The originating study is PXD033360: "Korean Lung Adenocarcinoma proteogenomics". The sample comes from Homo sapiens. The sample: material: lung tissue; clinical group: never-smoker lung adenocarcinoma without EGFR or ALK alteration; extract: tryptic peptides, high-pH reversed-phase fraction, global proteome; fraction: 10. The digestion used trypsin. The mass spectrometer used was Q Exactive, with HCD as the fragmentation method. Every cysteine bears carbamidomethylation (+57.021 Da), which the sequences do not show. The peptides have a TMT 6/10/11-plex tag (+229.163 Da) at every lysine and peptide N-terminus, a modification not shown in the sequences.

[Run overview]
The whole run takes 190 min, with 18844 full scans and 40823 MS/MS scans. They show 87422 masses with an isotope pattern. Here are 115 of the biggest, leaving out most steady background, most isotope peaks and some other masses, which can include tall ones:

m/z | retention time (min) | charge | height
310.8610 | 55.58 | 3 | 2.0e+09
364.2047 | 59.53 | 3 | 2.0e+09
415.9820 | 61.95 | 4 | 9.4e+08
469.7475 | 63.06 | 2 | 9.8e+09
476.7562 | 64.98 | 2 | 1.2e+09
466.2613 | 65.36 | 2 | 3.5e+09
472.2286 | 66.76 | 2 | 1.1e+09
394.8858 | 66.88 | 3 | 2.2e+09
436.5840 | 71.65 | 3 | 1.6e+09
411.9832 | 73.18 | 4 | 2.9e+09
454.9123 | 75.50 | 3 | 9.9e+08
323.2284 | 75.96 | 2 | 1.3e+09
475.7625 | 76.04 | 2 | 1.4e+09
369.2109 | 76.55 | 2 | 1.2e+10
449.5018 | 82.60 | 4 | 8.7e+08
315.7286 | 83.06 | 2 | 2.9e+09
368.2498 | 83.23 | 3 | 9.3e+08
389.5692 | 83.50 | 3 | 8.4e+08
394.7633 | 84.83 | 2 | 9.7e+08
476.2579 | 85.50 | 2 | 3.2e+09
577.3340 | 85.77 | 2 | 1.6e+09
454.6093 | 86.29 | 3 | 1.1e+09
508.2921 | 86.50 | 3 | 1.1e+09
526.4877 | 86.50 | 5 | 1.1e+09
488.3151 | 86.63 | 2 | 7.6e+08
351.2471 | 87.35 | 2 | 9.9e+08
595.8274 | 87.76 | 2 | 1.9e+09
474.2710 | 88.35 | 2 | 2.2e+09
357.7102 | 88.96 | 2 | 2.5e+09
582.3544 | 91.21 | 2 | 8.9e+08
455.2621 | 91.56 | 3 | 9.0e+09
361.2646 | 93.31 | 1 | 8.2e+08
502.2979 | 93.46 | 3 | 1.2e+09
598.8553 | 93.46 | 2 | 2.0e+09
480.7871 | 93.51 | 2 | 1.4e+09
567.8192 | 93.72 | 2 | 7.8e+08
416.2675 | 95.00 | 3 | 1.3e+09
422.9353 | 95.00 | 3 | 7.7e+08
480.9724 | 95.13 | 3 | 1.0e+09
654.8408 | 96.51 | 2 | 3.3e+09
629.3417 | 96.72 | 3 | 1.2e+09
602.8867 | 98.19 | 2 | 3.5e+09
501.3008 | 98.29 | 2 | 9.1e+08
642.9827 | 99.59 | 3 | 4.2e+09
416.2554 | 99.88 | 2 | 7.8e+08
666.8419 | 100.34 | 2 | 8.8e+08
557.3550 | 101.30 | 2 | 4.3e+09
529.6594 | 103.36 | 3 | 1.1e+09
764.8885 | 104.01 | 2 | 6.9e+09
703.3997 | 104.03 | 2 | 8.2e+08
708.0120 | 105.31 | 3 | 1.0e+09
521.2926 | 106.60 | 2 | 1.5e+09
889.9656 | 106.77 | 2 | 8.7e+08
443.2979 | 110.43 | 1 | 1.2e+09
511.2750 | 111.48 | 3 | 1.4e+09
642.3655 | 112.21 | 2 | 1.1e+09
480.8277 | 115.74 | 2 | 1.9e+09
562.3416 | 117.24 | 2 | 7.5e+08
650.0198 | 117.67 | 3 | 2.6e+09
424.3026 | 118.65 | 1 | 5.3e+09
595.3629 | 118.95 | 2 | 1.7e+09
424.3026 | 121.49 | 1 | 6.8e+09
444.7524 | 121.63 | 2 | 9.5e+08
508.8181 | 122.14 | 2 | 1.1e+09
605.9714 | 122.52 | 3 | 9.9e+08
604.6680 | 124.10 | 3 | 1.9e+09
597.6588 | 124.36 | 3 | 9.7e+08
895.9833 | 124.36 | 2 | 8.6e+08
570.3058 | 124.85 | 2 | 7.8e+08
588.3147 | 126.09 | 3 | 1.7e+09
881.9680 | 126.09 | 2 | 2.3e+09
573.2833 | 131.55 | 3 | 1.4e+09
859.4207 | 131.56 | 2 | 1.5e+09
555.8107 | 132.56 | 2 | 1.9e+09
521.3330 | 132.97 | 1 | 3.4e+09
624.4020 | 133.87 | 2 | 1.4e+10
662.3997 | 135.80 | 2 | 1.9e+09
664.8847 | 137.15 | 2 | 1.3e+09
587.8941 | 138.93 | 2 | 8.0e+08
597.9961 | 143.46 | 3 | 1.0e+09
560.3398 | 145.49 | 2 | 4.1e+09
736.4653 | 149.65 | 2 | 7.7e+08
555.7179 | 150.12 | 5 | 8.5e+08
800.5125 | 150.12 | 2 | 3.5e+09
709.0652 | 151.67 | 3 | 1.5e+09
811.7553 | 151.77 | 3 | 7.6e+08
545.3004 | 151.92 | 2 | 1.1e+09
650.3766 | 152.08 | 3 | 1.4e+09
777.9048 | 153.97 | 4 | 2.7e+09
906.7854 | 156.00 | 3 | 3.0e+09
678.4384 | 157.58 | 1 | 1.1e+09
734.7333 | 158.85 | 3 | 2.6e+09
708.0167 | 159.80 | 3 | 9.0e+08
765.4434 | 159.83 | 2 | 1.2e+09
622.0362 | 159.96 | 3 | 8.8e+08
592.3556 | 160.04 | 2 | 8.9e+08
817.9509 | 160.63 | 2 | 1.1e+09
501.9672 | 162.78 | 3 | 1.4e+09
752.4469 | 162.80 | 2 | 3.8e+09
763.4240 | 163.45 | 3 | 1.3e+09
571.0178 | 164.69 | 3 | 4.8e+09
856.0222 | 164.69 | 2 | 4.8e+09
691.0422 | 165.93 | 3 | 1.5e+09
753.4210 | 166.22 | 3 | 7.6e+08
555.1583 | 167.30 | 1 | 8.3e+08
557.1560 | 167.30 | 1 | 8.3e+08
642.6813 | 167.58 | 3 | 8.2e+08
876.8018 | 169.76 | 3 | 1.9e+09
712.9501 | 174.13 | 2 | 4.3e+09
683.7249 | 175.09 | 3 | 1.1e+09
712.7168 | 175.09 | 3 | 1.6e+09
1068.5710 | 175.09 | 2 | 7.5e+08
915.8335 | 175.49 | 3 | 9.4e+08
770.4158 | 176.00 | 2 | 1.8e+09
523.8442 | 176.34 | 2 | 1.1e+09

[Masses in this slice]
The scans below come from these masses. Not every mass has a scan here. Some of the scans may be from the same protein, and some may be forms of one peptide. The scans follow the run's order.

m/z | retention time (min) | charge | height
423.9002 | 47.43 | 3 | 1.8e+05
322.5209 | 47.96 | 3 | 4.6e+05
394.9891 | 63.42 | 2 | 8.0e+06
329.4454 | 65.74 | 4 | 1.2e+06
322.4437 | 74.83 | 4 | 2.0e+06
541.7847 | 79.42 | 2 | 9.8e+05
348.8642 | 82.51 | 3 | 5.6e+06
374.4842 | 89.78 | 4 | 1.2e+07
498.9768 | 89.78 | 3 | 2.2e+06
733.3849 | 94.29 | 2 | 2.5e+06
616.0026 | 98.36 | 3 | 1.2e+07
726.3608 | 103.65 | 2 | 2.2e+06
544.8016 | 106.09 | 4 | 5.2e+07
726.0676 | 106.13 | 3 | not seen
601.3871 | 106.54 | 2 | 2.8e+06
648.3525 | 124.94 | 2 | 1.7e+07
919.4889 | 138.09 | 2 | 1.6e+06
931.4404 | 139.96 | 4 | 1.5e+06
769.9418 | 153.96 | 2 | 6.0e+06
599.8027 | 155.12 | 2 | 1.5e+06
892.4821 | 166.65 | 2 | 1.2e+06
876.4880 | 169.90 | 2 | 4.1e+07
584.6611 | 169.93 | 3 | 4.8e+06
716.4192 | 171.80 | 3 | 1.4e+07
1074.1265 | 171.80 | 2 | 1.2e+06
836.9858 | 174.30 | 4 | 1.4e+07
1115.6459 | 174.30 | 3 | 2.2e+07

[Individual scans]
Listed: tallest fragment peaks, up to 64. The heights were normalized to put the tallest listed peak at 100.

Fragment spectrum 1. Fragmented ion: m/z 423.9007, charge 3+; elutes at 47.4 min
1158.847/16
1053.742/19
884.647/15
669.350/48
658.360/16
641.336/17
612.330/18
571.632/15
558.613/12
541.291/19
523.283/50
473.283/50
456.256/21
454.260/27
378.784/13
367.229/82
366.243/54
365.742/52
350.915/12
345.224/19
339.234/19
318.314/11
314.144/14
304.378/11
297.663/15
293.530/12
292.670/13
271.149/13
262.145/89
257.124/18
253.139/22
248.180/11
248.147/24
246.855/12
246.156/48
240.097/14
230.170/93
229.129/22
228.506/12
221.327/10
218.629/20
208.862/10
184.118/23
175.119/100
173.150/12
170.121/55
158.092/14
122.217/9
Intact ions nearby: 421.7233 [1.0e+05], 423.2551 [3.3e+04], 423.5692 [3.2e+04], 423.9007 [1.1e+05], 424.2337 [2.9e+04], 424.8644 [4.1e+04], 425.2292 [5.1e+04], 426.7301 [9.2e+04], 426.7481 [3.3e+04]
Best match: HSSAGQQVAR (0.99)
From: Basement membrane-specific heparan sulfate proteoglycan core protein (HSPG2, P98160)
Fragment ions: 175.119 = y1 | 230.170 = intact tag | 262.145 = b3-H2O^2 | 367.229 = b1 | 473.283 = y4 | 523.283 = b3-H2O | 246.156 = y2 | 669.350 = b5 | 454.260 = b2 | 184.118 = b1^2 | 229.129 = y2-NH3 | 456.256 = y4-NH3 | 218.629 = b2-H2O^2 | 345.224 = y3 | 339.234 = a1 | 541.291 = b3 | 612.330 = b4 | 257.124 = QQ internal | 641.336 = y6-NH3 | 658.360 = y6 | 297.663 = b4-H2O^2 | 158.092 = y1-NH3 | 314.144 = GQQ internal | 271.149 = b3^2

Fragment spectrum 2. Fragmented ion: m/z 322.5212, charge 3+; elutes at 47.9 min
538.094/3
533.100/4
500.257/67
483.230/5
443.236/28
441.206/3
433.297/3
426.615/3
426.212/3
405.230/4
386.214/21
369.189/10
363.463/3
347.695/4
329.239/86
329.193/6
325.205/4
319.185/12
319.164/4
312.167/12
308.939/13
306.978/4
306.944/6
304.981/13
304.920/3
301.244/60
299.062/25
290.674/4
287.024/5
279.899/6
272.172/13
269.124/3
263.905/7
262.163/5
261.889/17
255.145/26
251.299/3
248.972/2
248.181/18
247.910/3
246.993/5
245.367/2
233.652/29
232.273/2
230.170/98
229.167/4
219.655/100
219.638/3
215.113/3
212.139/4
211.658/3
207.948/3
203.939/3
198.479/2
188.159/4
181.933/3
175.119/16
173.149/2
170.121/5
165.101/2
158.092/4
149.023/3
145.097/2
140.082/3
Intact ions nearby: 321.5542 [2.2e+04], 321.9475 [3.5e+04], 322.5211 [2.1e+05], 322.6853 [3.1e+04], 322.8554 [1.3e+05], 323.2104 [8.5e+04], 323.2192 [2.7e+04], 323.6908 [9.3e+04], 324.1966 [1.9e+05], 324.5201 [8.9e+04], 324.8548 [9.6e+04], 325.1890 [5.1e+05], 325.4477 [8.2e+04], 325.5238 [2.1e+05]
Best match: VHGGGGPR (0.99)
From: Basement membrane-specific heparan sulfate proteoglycan core protein (HSPG2, P98160)
Fragment ions: 230.170 = intact tag | 329.239 = b1 | 500.257 = y6 | 301.244 = a1 | 233.652 = b2^2 | 443.236 = y5 | 255.145 = y2-NH3 | 386.214 = y4 | 175.119 = y1 | 272.172 = y2 | 319.185 = b5^2 | 312.167 = y3-NH3 | 369.189 = y4-NH3 | 329.193 = y3 | 262.163 = b3^2 | 483.230 = y6-NH3 | 319.164 = y7^2 | 158.092 = y1-NH3 | 290.674 = b4^2 | 347.695 = b6^2 | 426.212 = y5-NH3 | 269.124 = GGGP internal | 165.101 = y3^2

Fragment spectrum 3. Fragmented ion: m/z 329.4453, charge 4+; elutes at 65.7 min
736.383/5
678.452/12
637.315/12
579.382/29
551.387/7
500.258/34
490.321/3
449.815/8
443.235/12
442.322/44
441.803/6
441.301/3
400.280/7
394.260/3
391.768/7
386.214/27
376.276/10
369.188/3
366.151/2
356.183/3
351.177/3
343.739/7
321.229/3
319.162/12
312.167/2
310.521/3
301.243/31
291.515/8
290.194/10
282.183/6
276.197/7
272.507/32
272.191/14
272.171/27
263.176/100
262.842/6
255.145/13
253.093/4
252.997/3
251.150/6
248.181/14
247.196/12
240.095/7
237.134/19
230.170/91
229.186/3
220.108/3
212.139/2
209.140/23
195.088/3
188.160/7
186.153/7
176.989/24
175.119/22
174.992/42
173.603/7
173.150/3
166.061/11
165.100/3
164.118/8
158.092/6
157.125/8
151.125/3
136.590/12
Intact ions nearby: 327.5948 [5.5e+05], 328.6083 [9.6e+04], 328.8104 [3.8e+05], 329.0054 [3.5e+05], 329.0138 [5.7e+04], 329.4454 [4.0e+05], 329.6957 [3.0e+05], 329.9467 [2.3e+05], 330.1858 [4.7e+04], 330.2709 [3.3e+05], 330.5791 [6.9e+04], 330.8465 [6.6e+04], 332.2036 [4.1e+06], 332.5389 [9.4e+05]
Relative to scan 2, this peptide measures about 349.21 Da heavier. Recurring here: that scan's y1, y2, y3^2, y4, y5, y6 and y7^2. Shifted by that mass: that scan's b1 to 678.452 (b4 here).
Best match: VLHVHGGGGPR (0.99)
From: Basement membrane-specific heparan sulfate proteoglycan core protein (HSPG2, P98160)
Fragment ions: 230.170 = intact tag | 442.322 = b2 | 500.258 = y6 | 272.507 = b5^3 | 301.243 = a1 | 579.382 = b3 | 386.214 = y4 | 272.171 = y2 | 209.140 = HV-CO internal | 175.119 = y1 | 237.134 = HV internal | 255.145 = y2-NH3 | 443.235 = y5 | 678.452 = b4 | 637.315 = y7 | 136.590 = y2^2 | 319.162 = y7^2 | 290.194 = b3^2 | 291.515 = b6^3 | 551.387 = a3 | 158.092 = y1-NH3 | 251.150 = LH internal | 736.383 = y8 | 165.100 = y3^2 | 369.188 = y4-NH3 | 195.088 = HG internal | 310.521 = b7^3 | 351.177 = VHGG internal | 312.167 = y3-NH3

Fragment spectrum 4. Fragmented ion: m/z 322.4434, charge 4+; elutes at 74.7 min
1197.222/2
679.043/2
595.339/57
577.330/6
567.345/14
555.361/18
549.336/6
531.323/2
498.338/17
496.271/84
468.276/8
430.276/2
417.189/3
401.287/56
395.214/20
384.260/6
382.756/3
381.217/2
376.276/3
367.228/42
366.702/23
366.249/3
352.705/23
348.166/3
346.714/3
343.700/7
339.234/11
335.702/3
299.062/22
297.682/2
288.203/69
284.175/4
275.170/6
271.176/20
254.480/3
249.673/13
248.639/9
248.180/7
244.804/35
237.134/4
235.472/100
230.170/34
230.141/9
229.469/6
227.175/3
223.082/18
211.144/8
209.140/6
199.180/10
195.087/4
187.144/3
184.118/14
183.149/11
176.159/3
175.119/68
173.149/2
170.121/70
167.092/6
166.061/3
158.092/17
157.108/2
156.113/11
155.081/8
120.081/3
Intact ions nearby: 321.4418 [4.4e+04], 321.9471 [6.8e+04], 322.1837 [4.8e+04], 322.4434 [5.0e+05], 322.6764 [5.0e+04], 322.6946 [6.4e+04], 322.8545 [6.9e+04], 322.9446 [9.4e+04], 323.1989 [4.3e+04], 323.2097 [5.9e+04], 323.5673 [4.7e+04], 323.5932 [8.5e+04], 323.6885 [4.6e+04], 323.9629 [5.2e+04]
Best match: HQ(deam)VHGPLLR (0.99)
From: Basement membrane-specific heparan sulfate proteoglycan core protein (HSPG2, P98160)
Fragment ions: 496.271 = b2 | 288.203 = y2 | 175.119 = y1 | 595.339 = b3 | 401.287 = y3 | 367.228 = b1 | 244.804 = b4^3 | 230.170 = intact tag | 366.702 = b4^2 | 271.176 = y2-NH3 | 395.214 = b5^2 | 555.361 = y5 | 158.092 = y1-NH3 | 498.338 = y4 | 184.118 = b1^2 | 567.345 = a3 | 249.673 = y4^2 | 339.234 = a1 | 183.149 = PL-CO internal | 199.180 = LL-CO internal | 248.639 = b2^2 | 211.144 = PL internal | 468.276 = a2 | 155.081 = GP internal | 209.140 = VH-CO internal | 384.260 = y3-NH3 | 167.092 = HG-CO internal | 577.330 = b3-H2O | 237.134 = VH internal | 195.087 = HG internal | 346.714 = y6^2 | 227.175 = LL internal | 157.108 = y1-H2O

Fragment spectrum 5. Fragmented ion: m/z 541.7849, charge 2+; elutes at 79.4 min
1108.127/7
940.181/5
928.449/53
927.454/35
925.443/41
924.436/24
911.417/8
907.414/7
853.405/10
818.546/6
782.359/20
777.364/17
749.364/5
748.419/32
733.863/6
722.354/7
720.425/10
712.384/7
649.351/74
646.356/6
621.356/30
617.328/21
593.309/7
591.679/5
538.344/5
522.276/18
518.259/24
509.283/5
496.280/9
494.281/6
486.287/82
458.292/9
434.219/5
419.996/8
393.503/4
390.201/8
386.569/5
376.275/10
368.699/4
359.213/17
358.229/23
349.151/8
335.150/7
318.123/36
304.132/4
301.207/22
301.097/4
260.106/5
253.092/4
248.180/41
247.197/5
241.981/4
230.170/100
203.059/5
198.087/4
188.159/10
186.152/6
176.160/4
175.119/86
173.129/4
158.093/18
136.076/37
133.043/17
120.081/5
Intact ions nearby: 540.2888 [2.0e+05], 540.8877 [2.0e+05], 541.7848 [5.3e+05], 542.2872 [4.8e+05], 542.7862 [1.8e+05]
Best match: AGQYVCR (0.99)
From: Basement membrane-specific heparan sulfate proteoglycan core protein (HSPG2, P98160)
Fragment ions: 230.170 = intact tag | 175.119 = y1 | 486.287 = b3 | 649.351 = b4 | 136.076 = Imm-Y | 318.123 = y2-NH3 | 748.419 = b5 | 621.356 = a4 | 358.229 = b2 | 301.207 = b1 | 782.359 = y6 | 158.093 = y1-NH3 | 133.043 = Imm-C(cam) | 720.425 = a5 | 458.292 = a3 | 349.151 = GQY internal | 335.150 = y2 | 434.219 = y3 | 260.106 = VC internal

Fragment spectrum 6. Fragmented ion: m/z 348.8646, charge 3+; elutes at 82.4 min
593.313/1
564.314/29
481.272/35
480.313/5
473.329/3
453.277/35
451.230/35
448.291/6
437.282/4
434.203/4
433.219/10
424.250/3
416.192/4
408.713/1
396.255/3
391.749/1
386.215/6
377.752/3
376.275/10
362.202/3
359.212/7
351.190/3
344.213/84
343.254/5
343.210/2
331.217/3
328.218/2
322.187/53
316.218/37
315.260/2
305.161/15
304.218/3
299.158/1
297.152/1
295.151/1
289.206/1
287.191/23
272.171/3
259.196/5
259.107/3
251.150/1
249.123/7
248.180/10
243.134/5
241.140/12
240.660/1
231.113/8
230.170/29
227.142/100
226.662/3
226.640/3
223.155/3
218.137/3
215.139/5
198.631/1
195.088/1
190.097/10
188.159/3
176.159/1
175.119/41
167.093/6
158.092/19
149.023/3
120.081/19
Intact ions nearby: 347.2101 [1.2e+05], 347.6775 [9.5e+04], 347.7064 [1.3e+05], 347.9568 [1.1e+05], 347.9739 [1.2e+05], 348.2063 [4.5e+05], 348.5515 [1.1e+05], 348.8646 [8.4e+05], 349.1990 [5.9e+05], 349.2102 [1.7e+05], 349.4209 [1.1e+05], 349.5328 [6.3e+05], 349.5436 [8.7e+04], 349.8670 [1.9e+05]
Best match: GGHLEFR (0.99)
From: Basement membrane-specific heparan sulfate proteoglycan core protein (HSPG2, P98160)
Fragment ions: 344.213 = b2 | 322.187 = y2 | 175.119 = y1 | 316.218 = a2 | 481.272 = b3 | 451.230 = y3 | 453.277 = a3 | 230.170 = intact tag | 564.314 = y4 | 287.191 = b1 | 120.081 = Imm-F | 158.092 = y1-NH3 | 305.161 = y2-NH3 | 241.140 = b3^2 | 433.219 = y3-H2O | 167.093 = GH-CO internal | 259.196 = a1 | 215.139 = LE-CO internal | 243.134 = LE internal | 434.203 = y3-NH3 | 362.202 = b5^2 | 351.190 = y5^2 | 223.155 = HL-CO internal | 195.088 = GH internal | 251.150 = HL internal

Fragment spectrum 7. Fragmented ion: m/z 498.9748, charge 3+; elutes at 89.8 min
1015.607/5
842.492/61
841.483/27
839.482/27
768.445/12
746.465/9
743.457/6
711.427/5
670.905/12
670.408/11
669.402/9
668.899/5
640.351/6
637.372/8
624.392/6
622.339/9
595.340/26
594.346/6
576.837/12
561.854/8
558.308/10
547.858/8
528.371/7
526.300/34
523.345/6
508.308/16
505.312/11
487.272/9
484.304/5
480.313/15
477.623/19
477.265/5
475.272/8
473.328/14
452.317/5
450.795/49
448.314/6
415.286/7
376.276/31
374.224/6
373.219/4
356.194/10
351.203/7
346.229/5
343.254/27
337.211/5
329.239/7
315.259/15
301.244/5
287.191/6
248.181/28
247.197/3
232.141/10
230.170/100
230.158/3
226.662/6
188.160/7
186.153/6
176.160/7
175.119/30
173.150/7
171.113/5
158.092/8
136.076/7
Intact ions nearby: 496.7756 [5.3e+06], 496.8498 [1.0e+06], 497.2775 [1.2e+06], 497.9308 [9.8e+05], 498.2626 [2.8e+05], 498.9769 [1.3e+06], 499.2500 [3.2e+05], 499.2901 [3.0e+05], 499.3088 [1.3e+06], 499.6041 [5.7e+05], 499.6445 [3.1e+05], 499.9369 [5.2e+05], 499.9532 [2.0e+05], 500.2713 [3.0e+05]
Best match: LHN(deam)GKLPTR (0.99)
From: Basement membrane-specific heparan sulfate proteoglycan core protein (HSPG2, P98160)
Fragment ions: 230.170 = intact tag | 450.795 = y6^2 | 175.119 = y1 | 343.254 = b1 | 595.340 = b3 | 508.308 = y7^2 | 480.313 = b2 | 315.259 = a1 | 576.837 = y8^2 | 505.312 = b5^2 | 356.194 = y3-NH3 | 158.092 = y1-NH3 | 561.854 = b6^2 | 528.371 = GKL internal | 1015.607 = y7 | 452.317 = a2 | 373.219 = y3

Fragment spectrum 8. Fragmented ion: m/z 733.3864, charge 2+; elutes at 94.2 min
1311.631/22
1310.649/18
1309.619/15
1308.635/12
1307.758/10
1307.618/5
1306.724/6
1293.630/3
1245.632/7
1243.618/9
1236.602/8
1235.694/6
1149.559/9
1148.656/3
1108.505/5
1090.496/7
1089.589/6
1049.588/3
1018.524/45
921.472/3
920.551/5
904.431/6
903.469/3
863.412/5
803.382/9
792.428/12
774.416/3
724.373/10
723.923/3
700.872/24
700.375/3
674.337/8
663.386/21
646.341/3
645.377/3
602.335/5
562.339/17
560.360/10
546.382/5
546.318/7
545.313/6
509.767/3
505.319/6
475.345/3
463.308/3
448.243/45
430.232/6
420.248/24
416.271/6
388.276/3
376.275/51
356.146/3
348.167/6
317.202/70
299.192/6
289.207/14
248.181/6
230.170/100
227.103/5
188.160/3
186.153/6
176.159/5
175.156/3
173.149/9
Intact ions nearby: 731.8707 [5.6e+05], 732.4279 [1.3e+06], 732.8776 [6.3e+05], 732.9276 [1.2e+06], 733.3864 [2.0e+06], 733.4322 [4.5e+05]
Best match: SMPEQ(deam)TGEK (0.99)
From: Large ribosomal subunit protein eL30 (RPL30, P62888)
Fragment ions: 230.170 = intact tag | 317.202 = b1 | 376.275 = y1 | 448.243 = b2 | 1018.524 = y7 | 420.248 = a2 | 663.386 = y4 | 562.339 = y3 | 289.207 = a1 | 792.428 = y5 | 724.373 = parent-H2O^2 | 1149.559 = y8 | 803.382 = b5 | 674.337 = b4 | 1090.496 = b8 | 545.313 = y3-NH3 | 904.431 = b6 | 505.319 = y2 | 430.232 = b2-H2O | 227.103 = PE internal | 774.416 = y5-H2O | 921.472 = y6 | 646.341 = a4 | 356.146 = PEQ(deam) internal | 903.469 = y6-H2O | 509.767 = y7^2 | 645.377 = y4-H2O

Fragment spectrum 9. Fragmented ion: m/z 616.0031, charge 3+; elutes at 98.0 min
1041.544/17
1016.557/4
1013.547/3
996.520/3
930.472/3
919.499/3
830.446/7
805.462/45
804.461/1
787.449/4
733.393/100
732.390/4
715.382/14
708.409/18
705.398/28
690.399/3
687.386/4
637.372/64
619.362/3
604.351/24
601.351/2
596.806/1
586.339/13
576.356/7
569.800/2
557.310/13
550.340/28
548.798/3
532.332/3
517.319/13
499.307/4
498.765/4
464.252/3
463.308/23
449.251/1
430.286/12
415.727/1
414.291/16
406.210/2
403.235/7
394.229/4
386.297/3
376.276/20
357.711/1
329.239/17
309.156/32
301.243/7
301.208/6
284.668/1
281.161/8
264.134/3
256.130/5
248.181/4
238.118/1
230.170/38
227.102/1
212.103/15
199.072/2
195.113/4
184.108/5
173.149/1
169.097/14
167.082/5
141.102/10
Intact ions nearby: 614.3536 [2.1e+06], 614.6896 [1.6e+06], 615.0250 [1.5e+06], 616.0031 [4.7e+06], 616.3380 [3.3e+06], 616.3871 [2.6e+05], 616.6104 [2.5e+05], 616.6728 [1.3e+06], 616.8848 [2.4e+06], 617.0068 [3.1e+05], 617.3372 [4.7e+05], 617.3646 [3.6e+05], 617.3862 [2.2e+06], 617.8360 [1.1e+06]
Best match: VTSSEPPNPASSSK (0.99)
From: UBX domain-containing protein 4 (UBXN4, Q92575)
Fragment ions: 733.393 = b5 | 637.372 = y4 | 805.462 = y6 | 230.170 = intact tag | 309.156 = PPN internal | 550.340 = y3 | 705.398 = a5 | 604.351 = b4 | 463.308 = y2 | 376.276 = y1 | 708.409 = y5 | 329.239 = b1 | 1041.544 = b8 | 212.103 = PN internal | 715.382 = b5-H2O | 169.097 = PA internal | 517.319 = b3 | 557.310 = y9^2 | 586.339 = b4-H2O | 430.286 = b2 | 141.102 = PA-CO internal | 830.446 = b6 | 403.235 = y6^2 | 301.243 = a1 | 576.356 = a4 | 256.130 = PAS internal | 184.108 = PN-CO internal | 787.449 = y6-H2O | 1016.557 = y8 | 499.307 = b3-H2O | 394.229 = y6-H2O^2 | 195.113 = PP internal | 919.499 = y7 | 619.362 = y4-H2O | 1013.547 = a8 | 548.798 = y9-NH3^2 | 690.399 = y5-H2O | 532.332 = y3-H2O | 406.210 = PPNP internal | 238.118 = PAS-H2O internal | 227.102 = EP internal

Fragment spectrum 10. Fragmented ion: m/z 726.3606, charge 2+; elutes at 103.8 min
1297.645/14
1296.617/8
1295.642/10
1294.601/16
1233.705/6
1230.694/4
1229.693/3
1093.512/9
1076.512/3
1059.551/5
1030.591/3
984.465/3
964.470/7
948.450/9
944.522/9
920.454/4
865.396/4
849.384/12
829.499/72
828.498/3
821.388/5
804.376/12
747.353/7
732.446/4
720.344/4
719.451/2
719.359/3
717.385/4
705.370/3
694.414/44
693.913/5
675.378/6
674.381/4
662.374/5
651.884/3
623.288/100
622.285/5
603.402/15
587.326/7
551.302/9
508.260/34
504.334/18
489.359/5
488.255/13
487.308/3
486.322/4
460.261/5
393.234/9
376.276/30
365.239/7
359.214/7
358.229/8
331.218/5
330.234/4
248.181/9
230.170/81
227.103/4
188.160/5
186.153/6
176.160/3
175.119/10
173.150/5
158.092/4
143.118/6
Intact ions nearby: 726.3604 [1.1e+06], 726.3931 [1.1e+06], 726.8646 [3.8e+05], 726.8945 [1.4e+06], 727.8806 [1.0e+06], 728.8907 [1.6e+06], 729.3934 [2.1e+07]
Best match: EEVCGPTQFR (0.90)
From: Basement membrane-specific heparan sulfate proteoglycan core protein (HSPG2, P98160)
Fragment ions: 230.170 = intact tag | 488.255 = b2 | 804.376 = b5 | 175.119 = y1 | 1093.512 = y9 | 587.326 = b3 | 747.353 = b4 | 964.470 = y8 | 359.214 = b1 | 331.218 = a1 | 460.261 = a2 | 865.396 = y7 | 158.092 = y1-NH3 | 705.370 = y6 | 719.359 = a4 | 984.465 = b7-H2O

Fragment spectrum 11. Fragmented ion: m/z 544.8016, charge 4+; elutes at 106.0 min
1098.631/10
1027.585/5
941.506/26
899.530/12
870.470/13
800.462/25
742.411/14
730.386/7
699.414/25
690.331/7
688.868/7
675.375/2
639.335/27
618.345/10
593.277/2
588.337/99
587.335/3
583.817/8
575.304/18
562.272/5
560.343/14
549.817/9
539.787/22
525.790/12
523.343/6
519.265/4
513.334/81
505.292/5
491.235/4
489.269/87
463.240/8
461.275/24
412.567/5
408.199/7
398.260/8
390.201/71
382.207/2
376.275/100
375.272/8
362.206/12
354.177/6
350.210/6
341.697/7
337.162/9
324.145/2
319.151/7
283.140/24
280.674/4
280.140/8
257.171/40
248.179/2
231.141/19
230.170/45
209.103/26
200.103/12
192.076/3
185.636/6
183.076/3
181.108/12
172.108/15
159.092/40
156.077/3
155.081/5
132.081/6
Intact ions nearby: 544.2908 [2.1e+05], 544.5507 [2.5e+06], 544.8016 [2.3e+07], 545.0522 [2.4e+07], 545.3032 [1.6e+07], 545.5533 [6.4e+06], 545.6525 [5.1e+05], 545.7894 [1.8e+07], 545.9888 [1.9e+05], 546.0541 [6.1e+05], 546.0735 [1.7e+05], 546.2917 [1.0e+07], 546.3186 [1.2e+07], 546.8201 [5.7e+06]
Best match: CVVPGQAHAQVTWHK (0.99)
From: Basement membrane-specific heparan sulfate proteoglycan core protein (HSPG2, P98160)
Fragment ions: 376.275 = y1 | 588.337 = b3 | 489.269 = b2 | 513.334 = y2 | 390.201 = b1 | 230.170 = intact tag | 257.171 = y2^2 | 159.092 = Imm-W | 639.335 = b10^2 | 941.506 = b7 | 209.103 = AH internal | 800.462 = y4 | 699.414 = y3 | 283.140 = PGQ internal | 461.275 = a2 | 539.787 = b8^2 | 575.304 = b9^2 | 172.108 = QA-CO internal | 560.343 = a3 | 742.411 = b5 | 870.470 = b6 | 899.530 = y5 | 181.108 = AH-CO internal | 362.206 = a1 | 200.103 = QA internal | 618.345 = y8^2 | 1098.631 = y7 | 549.817 = y7^2 | 337.162 = QAH internal | 280.140 = AHA internal | 688.868 = b11^2 | 408.199 = QAHA internal | 341.697 = y3-NH3^2 | 730.386 = b12-H2O^2 | 354.177 = PGQA internal | 350.210 = y3^2 | 155.081 = PG internal | 562.272 = PGQAHA internal | 1027.585 = y6 | 505.292 = y6-H2O^2 | 412.567 = y8^3 | 491.235 = PGQAH internal | 324.145 = WH internal | 382.207 = VPGQ internal

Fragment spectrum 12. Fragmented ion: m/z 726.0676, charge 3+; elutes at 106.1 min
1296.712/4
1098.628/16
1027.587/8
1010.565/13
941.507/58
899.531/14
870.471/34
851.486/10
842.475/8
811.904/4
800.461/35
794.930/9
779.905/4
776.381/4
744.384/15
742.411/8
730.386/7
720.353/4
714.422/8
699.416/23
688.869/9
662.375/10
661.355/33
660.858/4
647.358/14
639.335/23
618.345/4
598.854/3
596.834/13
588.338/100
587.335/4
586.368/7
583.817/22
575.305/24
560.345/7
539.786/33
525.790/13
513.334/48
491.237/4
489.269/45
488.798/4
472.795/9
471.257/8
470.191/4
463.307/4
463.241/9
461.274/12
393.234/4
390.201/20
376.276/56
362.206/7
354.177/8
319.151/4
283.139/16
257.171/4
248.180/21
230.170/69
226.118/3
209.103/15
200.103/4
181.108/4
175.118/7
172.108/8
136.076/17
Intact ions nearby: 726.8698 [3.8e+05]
Same neutral mass as scan 11, at another charge and at about the same time. Shared peaks include scan 11's y2, y2^2, y3, y4, y5, y6, y7 and y8^2.
Best match: CVVPGQAHAQVTWHK (0.99)
From: Basement membrane-specific heparan sulfate proteoglycan core protein (HSPG2, P98160)
Fragment ions: 588.338 = b3 | 230.170 = intact tag | 941.507 = b7 | 376.276 = y1 | 513.334 = y2 | 489.269 = b2 | 800.461 = y4 | 870.471 = b6 | 539.786 = b8^2 | 575.305 = b9^2 | 639.335 = b10^2 | 699.416 = y3 | 390.201 = b1 | 1098.628 = y7 | 283.139 = PGQ internal | 209.103 = AH internal | 899.531 = y5 | 1010.565 = y6-NH3 | 461.274 = a2 | 688.869 = b11^2 | 794.930 = y12^2 | 742.411 = b5 | 172.108 = QA-CO internal | 1027.587 = y6 | 842.475 = a6 | 354.177 = PGQA internal | 471.257 = b2-H2O | 714.422 = a5 | 560.345 = a3 | 730.386 = b12-H2O^2 | 362.206 = a1 | 257.171 = y2^2 | 618.345 = y8^2 | 181.108 = AH-CO internal | 200.103 = QA internal | 491.237 = PGQAH internal

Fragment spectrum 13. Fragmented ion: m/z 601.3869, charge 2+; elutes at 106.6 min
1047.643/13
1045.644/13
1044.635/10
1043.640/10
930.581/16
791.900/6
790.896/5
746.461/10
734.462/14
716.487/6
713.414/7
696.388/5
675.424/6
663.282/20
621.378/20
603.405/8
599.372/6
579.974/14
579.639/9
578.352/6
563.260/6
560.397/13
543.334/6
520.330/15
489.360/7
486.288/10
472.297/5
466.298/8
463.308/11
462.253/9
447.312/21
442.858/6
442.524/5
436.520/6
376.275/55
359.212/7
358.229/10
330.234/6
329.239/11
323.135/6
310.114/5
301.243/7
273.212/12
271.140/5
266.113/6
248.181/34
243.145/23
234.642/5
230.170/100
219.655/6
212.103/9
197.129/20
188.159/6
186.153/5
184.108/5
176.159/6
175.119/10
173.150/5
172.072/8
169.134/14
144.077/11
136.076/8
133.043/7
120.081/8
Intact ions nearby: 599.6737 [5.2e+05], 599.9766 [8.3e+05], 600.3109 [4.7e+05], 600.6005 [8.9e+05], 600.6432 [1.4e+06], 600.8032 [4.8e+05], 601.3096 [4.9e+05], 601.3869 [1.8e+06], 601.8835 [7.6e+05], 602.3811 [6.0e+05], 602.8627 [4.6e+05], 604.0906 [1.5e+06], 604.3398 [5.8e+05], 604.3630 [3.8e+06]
Best match: QAGLNLK (0.55)
From: Protein shortage in chiasmata 1 ortholog (SHOC1, Q5VXU9), if the peptide is right
Fragment ions: 230.170 = intact tag | 376.275 = y1 | 486.288 = b3 | 358.229 = b1 | 603.405 = y3 | 713.414 = b5 | 489.360 = y2 | 599.372 = b4 | 330.234 = a1 | 716.487 = y4 | 696.388 = b5-NH3

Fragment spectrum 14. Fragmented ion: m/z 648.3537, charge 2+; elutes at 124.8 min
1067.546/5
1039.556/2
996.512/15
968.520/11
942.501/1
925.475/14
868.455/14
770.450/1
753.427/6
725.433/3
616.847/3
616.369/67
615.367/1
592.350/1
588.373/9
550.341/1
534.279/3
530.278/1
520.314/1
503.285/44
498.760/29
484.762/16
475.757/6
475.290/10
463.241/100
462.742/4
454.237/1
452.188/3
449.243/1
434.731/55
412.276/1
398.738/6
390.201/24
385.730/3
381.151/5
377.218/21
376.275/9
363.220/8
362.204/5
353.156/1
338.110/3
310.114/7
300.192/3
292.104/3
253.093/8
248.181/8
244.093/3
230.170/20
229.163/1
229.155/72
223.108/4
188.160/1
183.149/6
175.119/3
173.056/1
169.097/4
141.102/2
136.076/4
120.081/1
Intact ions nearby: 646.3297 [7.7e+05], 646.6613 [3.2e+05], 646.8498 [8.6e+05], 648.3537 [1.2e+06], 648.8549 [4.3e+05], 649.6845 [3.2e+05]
Best match: CLIHDGAAPI (0.99)
From: Basement membrane-specific heparan sulfate proteoglycan core protein (HSPG2, P98160)
Fragment ions: 463.241 = b6^2 | 229.155 = y2 | 616.369 = b3 | 434.731 = b5^2 | 503.285 = b2 | 498.760 = b7^2 | 390.201 = b1 | 230.170 = intact tag | 996.512 = b7 | 925.475 = b6 | 868.455 = b5 | 968.520 = a7 | 475.290 = a2 | 588.373 = a3 | 253.093 = HD internal | 310.114 = HDG internal | 753.427 = b4 | 1067.546 = b8 | 362.204 = a1 | 381.151 = HDGA internal | 169.097 = AP internal | 725.433 = a4 | 244.093 = DGA internal | 534.279 = b8^2 | 300.192 = y3 | 141.102 = AP-CO internal | 1039.556 = a8 | 454.237 = b6-H2O^2 | 173.056 = DG internal

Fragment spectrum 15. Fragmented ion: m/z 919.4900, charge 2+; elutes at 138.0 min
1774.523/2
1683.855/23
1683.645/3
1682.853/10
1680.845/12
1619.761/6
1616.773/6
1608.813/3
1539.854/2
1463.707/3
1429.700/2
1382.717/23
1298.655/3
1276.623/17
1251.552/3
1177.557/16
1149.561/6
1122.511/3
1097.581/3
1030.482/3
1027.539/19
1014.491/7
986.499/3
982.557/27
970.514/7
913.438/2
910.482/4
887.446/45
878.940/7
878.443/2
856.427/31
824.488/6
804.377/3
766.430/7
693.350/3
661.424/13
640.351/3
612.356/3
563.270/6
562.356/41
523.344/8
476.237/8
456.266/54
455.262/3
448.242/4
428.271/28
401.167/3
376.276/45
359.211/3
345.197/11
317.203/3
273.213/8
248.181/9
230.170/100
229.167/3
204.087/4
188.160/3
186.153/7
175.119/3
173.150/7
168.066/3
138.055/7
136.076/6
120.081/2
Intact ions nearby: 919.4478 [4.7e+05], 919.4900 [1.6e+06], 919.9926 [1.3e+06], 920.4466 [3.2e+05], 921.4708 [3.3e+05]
Best match: PEPSTDGTYVWK (0.99)
From: Prenylcysteine oxidase 1 (PCYOX1, Q9UHG3)
Fragment ions: 230.170 = intact tag | 456.266 = b2 | 376.276 = y1 | 562.356 = y2 | 856.427 = b6 | 428.271 = a2 | 982.557 = y6 | 1382.717 = y10 | 1276.623 = b10 | 1177.557 = b9 | 661.424 = y3 | 1014.491 = b8 | 824.488 = y4 | 136.076 = Imm-Y | 1149.561 = a9 | 910.482 = parent-H2O^2 | 1097.581 = y7 | 640.351 = b4 | 612.356 = a4 | 401.167 = PSTD internal | 986.499 = a8

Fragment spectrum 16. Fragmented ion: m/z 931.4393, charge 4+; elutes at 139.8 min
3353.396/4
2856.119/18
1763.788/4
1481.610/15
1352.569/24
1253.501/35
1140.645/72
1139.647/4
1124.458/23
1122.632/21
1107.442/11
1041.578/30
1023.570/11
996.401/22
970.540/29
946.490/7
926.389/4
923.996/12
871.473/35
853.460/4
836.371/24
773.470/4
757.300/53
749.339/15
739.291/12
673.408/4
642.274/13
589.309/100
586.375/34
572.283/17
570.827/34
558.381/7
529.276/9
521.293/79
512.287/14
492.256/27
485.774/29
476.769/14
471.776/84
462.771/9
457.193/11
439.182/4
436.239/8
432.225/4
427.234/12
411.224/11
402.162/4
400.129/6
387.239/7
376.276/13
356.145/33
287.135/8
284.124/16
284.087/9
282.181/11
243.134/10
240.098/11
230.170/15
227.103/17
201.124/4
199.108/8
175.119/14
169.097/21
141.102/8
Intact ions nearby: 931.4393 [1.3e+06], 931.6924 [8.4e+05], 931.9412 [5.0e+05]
Best match: VSGISM(ox)DVAVPEETGQDPALEVEQCSCPPGYR (0.90)
From: Basement membrane-specific heparan sulfate proteoglycan core protein (HSPG2, P98160)
Fragment ions: 589.309 = y5 | 1140.645 = b10-CH4SO | 871.473 = b7-CH4SO | 1253.501 = y10 | 586.375 = b4 | 356.145 = PEE internal | 1041.578 = b9-CH4SO | 970.540 = b8-CH4SO | 492.256 = y4 | 836.371 = y7 | 1352.569 = y11 | 1124.458 = y9 | 996.401 = y8 | 572.283 = y5-NH3 | 284.124 = DPA internal | 749.339 = y6 | 1481.610 = y12 | 230.170 = intact tag | 175.119 = y1 | 642.274 = PEETGQ internal | 457.193 = PEET internal | 282.181 = PAL internal | 411.224 = PALE internal | 1107.442 = y9-NH3 | 287.135 = TGQ internal | 558.381 = a4 | 673.408 = b5 | 402.162 = TGQD internal

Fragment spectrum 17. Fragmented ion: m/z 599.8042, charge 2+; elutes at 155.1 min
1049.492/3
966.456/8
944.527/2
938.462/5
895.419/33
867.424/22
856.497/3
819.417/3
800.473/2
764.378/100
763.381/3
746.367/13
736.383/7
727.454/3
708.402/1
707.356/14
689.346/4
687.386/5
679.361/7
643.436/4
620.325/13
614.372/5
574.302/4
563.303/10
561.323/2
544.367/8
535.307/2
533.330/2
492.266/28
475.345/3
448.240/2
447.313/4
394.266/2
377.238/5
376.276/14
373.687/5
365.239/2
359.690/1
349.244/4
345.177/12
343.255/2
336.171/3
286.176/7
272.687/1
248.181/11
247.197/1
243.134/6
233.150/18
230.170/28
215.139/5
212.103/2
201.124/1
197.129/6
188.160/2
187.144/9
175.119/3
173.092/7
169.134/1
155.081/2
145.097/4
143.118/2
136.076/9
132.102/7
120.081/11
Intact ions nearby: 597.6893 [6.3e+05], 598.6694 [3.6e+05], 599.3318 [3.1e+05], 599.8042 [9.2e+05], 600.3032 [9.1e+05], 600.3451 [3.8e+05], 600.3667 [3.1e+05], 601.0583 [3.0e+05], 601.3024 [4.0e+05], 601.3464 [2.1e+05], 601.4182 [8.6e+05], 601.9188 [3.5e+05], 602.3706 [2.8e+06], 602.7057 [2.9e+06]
Best match: FDAGSGMATI (0.99)
From: Basement membrane-specific heparan sulfate proteoglycan core protein (HSPG2, P98160)
Fragment ions: 764.378 = b6 | 895.419 = b7 | 230.170 = intact tag | 492.266 = b2 | 867.424 = a7 | 233.150 = y2 | 707.356 = b5 | 620.325 = b4 | 746.367 = b6-H2O | 120.081 = Imm-F | 563.303 = b3 | 966.456 = b8 | 173.092 = AT internal | 679.361 = a5 | 286.176 = y3-H2O | 736.383 = a6 | 132.102 = y1 | 215.139 = y2-H2O | 377.238 = b1 | 938.462 = a8 | 145.097 = AT-CO internal | 349.244 = a1 | 689.346 = b5-H2O | 1049.492 = b9-H2O | 535.307 = a3 | 155.081 = AT-H2O internal

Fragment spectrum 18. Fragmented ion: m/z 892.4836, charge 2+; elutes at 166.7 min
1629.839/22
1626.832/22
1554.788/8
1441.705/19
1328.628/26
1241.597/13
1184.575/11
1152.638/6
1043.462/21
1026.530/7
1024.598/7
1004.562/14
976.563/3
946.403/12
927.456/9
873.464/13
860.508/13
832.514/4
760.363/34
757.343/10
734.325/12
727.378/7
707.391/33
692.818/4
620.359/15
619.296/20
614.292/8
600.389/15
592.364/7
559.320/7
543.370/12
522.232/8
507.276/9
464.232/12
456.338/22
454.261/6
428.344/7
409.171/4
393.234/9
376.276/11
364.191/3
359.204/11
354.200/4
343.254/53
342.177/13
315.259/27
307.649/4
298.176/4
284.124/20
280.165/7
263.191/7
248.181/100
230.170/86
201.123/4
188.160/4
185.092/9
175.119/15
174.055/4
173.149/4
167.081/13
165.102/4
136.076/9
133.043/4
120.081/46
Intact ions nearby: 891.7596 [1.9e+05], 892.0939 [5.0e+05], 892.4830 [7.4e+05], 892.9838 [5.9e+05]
Best match: LLSGPYFW(diox)SLPSR (0.90)
From: Basement membrane-specific heparan sulfate proteoglycan core protein (HSPG2, P98160)
Fragment ions: 230.170 = intact tag | 343.254 = b1 | 120.081 = Imm-F | 760.363 = y6-NH3 | 315.259 = a1 | 1328.628 = y11 | 456.338 = b2 | 1441.705 = y12 | 175.119 = y1 | 600.389 = b4 | 860.508 = b6 | 342.177 = y3-NH3 | 1241.597 = y10 | 543.370 = b3 | 1184.575 = y9 | 359.204 = y3 | 136.076 = Imm-Y | 280.165 = SLP-H2O internal | 428.344 = a2 | 559.320 = y5 | 298.176 = SLP internal | 832.514 = a6

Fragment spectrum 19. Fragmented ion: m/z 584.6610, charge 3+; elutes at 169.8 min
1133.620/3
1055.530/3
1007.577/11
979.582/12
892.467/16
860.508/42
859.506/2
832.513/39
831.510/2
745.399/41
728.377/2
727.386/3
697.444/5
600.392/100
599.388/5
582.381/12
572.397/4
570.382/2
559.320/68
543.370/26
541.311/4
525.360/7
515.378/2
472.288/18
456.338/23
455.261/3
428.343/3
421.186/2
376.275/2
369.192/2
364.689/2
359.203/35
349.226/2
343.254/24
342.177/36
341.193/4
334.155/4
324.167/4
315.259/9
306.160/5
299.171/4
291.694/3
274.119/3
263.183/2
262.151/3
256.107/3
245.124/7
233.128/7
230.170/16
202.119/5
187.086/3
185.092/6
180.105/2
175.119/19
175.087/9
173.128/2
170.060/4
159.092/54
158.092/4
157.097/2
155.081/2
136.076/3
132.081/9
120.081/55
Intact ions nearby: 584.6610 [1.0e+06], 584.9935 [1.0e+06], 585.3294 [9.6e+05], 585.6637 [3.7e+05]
Relative to scan 18, this peptide measures about 31.99 Da lighter. Shared peaks include that scan's b1, b2, b3, b4, b6, y1, y3 and y5.
Best match: LLSGPYFWSLPSR (0.99)
From: Basement membrane-specific heparan sulfate proteoglycan core protein (HSPG2, P98160)
Fragment ions: 600.392 = b4 | 559.320 = y5 | 120.081 = Imm-F | 159.092 = Imm-W | 860.508 = b6 | 745.399 = y6 | 832.513 = a6 | 342.177 = y3-NH3 | 359.203 = y3 | 543.370 = b3 | 343.254 = b1 | 456.338 = b2 | 175.119 = y1 | 472.288 = y4 | 230.170 = intact tag | 892.467 = y7 | 979.582 = a7 | 582.381 = b4-H2O | 1007.577 = b7 | 315.259 = a1 | 245.124 = y2-NH3 | 525.360 = b3-H2O | 185.092 = PS internal | 697.444 = b5 | 306.160 = FW-CO internal | 572.397 = a4 | 334.155 = FW internal | 541.311 = y5-H2O | 158.092 = y1-NH3 | 341.193 = y3-H2O | 455.261 = y4-NH3 | 1055.530 = y8 | 428.343 = a2 | 274.119 = WS internal | 727.386 = y6-H2O | 262.151 = y2 | 256.107 = WS-H2O internal | 136.076 = Imm-Y | 157.097 = PS-CO internal | 515.378 = a3 | 728.377 = y6-NH3 | 180.105 = y3^2 | 155.081 = GP internal | 364.689 = y6-NH3^2 | 421.186 = FWS internal

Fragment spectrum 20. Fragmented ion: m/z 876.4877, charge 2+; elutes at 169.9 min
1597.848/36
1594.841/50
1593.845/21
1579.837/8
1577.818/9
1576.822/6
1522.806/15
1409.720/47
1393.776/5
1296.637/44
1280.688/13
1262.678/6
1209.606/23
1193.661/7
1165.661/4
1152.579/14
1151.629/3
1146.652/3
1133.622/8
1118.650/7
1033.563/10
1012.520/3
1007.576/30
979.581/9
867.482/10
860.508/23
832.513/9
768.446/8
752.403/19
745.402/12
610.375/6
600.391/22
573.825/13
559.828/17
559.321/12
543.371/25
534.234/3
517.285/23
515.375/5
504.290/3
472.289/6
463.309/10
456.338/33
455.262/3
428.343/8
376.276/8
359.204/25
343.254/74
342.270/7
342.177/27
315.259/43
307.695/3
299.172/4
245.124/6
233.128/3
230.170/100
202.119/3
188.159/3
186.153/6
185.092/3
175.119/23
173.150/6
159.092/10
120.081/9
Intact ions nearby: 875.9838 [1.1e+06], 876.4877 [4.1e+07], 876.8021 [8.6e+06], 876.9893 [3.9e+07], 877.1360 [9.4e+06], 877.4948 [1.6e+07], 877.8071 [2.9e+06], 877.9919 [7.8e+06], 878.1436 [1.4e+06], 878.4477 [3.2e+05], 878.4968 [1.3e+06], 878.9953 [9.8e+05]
The same neutral mass as scan 19, in a different charge state and at about the same time. Shared peaks include that scan's b4, b6, b7, y1, y3, y4, y5 and y6.
Best match: LLSGPYFWSLPSR (0.99)
From: Basement membrane-specific heparan sulfate proteoglycan core protein (HSPG2, P98160)
Fragment ions: 230.170 = intact tag | 343.254 = b1 | 1409.720 = y12 | 1296.637 = y11 | 315.259 = a1 | 456.338 = b2 | 1007.576 = b7 | 342.177 = y3-NH3 | 359.204 = y3 | 543.371 = b3 | 860.508 = b6 | 175.119 = y1 | 1209.606 = y10 | 600.391 = b4 | 1152.579 = y9 | 1280.688 = b9 | 559.321 = y5 | 745.402 = y6 | 159.092 = Imm-W | 867.482 = parent-H2O^2 | 120.081 = Imm-F | 979.581 = a7 | 832.513 = a6 | 428.343 = a2 | 1193.661 = b8 | 245.124 = y2-NH3 | 1262.678 = b9-H2O | 472.289 = y4 | 1393.776 = b10 | 515.375 = a3 | 1165.661 = a8 | 455.262 = y4-NH3 | 185.092 = PS internal

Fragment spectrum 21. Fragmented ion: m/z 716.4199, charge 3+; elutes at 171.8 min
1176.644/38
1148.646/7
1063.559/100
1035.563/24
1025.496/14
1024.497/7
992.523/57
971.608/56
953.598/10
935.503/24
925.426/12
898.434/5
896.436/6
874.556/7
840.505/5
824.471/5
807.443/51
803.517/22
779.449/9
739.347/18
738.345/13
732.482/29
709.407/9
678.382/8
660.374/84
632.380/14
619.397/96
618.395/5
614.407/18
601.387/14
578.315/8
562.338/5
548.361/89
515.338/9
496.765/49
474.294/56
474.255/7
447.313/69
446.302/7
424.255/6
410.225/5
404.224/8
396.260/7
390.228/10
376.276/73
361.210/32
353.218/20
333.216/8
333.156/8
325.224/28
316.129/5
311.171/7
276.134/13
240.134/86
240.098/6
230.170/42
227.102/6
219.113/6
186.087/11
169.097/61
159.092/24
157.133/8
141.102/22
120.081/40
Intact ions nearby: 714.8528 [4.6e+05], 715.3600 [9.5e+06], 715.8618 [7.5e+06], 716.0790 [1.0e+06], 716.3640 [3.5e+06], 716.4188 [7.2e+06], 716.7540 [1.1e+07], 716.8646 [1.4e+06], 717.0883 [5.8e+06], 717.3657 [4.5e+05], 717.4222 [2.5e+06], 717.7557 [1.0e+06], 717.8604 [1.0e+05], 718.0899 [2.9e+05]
Best match: MLWFQGAIPAAIATAK (0.99)
From: UBX domain-containing protein 4 (UBXN4, Q92575)
Fragment ions: 1063.559 = b7 | 619.397 = y4 | 548.361 = y3 | 240.134 = PAA internal | 660.374 = b3 | 376.276 = y1 | 447.313 = y2 | 169.097 = PA internal | 992.523 = b6 | 474.294 = b2 | 971.608 = y8 | 807.443 = b4 | 230.170 = intact tag | 120.081 = Imm-F | 1176.644 = b8 | 361.210 = b1 | 732.482 = y5 | 1035.563 = a7 | 159.092 = Imm-W | 935.503 = b5 | 803.517 = y6 | 141.102 = PA-CO internal | 353.218 = AIPA internal | 632.380 = a3 | 601.387 = y4-H2O | 276.134 = FQ internal | 186.087 = QG internal | 953.598 = y8-H2O | 779.449 = a4 | 333.216 = a1 | 333.156 = FQG internal | 446.302 = a2 | 1148.646 = a8 | 874.556 = y7 | 424.255 = PAAIA internal

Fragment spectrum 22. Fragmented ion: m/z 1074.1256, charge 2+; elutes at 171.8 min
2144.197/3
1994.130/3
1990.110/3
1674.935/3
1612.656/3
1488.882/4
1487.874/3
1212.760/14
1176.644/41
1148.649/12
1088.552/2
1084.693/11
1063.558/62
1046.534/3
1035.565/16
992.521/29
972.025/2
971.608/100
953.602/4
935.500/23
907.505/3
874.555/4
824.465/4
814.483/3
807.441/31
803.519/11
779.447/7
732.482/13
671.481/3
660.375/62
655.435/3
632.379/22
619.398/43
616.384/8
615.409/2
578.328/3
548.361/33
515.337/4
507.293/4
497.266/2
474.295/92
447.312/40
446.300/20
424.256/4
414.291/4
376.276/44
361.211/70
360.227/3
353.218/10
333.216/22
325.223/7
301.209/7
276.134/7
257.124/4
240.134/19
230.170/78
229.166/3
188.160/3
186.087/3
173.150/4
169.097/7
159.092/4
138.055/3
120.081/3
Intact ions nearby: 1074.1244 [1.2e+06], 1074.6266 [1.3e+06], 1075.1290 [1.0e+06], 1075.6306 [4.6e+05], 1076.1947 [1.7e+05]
Same neutral mass as scan 21, in a different charge state and at about the same time. The peaks in common include scan 21's y1, y2, y3, y4, y5, y6, y7 and y8.
Best match: MLWFQGAIPAAIATAK (0.99)
From: UBX domain-containing protein 4 (UBXN4, Q92575)
Fragment ions: 971.608 = y8 | 474.295 = b2 | 230.170 = intact tag | 361.211 = b1 | 660.375 = b3 | 1063.558 = b7 | 376.276 = y1 | 619.398 = y4 | 1176.644 = b8 | 447.312 = y2 | 548.361 = y3 | 807.441 = b4 | 992.521 = b6 | 935.500 = b5 | 632.379 = a3 | 333.216 = a1 | 446.300 = a2 | 240.134 = PAA internal | 1035.565 = a7 | 1212.760 = y11 | 732.482 = y5 | 1148.649 = a8 | 1084.693 = y9 | 803.519 = y6 | 353.218 = AIPA internal | 169.097 = PA internal | 276.134 = FQ internal | 779.447 = a4 | 159.092 = Imm-W | 953.602 = y8-H2O | 257.124 = QGA internal | 424.256 = PAAIA internal | 1488.882 = y13+i | 874.555 = y7 | 907.505 = a5 | 1046.534 = b7-NH3 | 1487.874 = y13 | 120.081 = Imm-F | 186.087 = QG internal

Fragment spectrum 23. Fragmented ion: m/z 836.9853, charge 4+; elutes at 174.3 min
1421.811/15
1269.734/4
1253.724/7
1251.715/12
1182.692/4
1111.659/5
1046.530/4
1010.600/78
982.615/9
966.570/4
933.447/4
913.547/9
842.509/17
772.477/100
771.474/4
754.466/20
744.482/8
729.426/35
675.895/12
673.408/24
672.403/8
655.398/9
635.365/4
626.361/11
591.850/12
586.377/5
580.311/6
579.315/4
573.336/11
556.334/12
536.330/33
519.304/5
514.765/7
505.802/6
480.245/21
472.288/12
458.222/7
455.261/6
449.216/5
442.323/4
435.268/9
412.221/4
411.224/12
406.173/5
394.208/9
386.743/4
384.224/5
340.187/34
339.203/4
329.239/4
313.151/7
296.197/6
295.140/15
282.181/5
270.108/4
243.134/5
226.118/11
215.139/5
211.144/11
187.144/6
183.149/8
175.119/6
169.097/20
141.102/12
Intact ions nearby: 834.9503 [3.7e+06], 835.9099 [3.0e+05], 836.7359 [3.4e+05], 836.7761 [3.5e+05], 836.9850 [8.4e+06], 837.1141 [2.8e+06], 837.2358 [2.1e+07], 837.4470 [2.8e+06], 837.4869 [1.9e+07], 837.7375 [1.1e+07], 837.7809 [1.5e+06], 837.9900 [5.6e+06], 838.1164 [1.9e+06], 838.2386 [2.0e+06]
Best match: VLGSSVPLEASVLVTIEPAGSVPALGVTPTVR (0.99)
From: Basement membrane-specific heparan sulfate proteoglycan core protein (HSPG2, P98160)
Fragment ions: 772.477 = b6 | 1010.600 = y10 | 729.426 = y7 | 340.187 = PLE internal | 673.408 = b5 | 169.097 = PA internal | 754.466 = b6-H2O | 842.509 = y8 | 1421.811 = y15 | 411.224 = PLEA internal | 141.102 = PA-CO internal | 472.288 = y4 | 1251.715 = b11-H2O | 211.144 = PL internal | 573.336 = y5 | 226.118 = PAG internal | 655.398 = b5-H2O | 913.547 = y9 | 982.615 = b8 | 744.482 = a6 | 183.149 = PL-CO internal | 672.403 = y6 | 313.151 = PAGS internal | 1253.724 = y13 | 187.144 = TI-CO internal | 455.261 = y4-NH3 | 175.119 = y1 | 505.802 = y10^2 | 282.181 = PAL internal | 1111.659 = b9 | 586.377 = b4 | 243.134 = LE internal | 215.139 = TI internal | 329.239 = b1 | 412.221 = PAGSV internal | 442.323 = b2 | 339.203 = PALG internal | 1182.692 = b10 | 1269.734 = b11

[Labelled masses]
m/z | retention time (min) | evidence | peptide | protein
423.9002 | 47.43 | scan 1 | HSSAGQQVAR | HSPG2
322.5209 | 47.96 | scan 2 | VHGGGGPR | HSPG2
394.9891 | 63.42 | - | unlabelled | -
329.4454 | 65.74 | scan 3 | VLHVHGGGGPR | HSPG2
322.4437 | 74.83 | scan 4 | HQ(deam)VHGPLLR | HSPG2
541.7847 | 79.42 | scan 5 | AGQYVCR | HSPG2
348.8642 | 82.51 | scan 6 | GGHLEFR | HSPG2
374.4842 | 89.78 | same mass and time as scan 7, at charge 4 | LHN(deam)GKLPTR | HSPG2
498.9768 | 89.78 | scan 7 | LHN(deam)GKLPTR | HSPG2
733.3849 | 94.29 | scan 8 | SMPEQ(deam)TGEK | RPL30
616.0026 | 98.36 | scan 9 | VTSSEPPNPASSSK | UBXN4
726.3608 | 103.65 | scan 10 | EEVCGPTQFR | HSPG2
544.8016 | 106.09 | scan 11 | CVVPGQAHAQVTWHK | HSPG2
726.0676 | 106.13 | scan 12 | CVVPGQAHAQVTWHK | HSPG2
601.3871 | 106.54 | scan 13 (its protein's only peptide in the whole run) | QAGLNLK (uncertain) | SHOC1, if the peptide is right (rests on one peptide)
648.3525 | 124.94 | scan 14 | CLIHDGAAPI | HSPG2
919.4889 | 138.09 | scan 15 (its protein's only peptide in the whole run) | PEPSTDGTYVWK | PCYOX1 (rests on one peptide)
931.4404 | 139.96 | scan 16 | VSGISM(ox)DVAVPEETGQDPALEVEQCSCPPGYR | HSPG2
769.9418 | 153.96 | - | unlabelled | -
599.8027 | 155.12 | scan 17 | FDAGSGMATI | HSPG2
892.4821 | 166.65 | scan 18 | LLSGPYFW(diox)SLPSR | HSPG2
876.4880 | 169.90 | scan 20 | LLSGPYFWSLPSR | HSPG2
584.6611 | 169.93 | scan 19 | LLSGPYFWSLPSR | HSPG2
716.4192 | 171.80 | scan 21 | MLWFQGAIPAAIATAK | UBXN4
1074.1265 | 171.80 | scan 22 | MLWFQGAIPAAIATAK | UBXN4
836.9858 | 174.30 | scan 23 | VLGSSVPLEASVLVTIEPAGSVPALGVTPTVR | HSPG2
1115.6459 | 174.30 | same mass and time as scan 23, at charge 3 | VLGSSVPLEASVLVTIEPAGSVPALGVTPTVR | HSPG2

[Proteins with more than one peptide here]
- Scans 1, 2, 3, 4, 5, 6, 7, 10, 11, 12, 14, 16, 17, 18, 19, 20 and 23: 14 peptides of Basement membrane-specific heparan sulfate proteoglycan core protein (HSPG2, P98160). These scans cover residues 365-374, 984-996, 1102-1133, 1809-1817, 1936-1945, 1947-1957, 2173-2187, 2306-2312, 2409-2440, 2871-2879, 3043-3052, 3737-3746 and 3986-3992 of its 4391 residues.
- Scans 9, 21 and 22: 2 peptides of UBX domain-containing protein 4 (UBXN4, Q92575). These scans cover residues 1-16 and 446-459 of its 508 residues.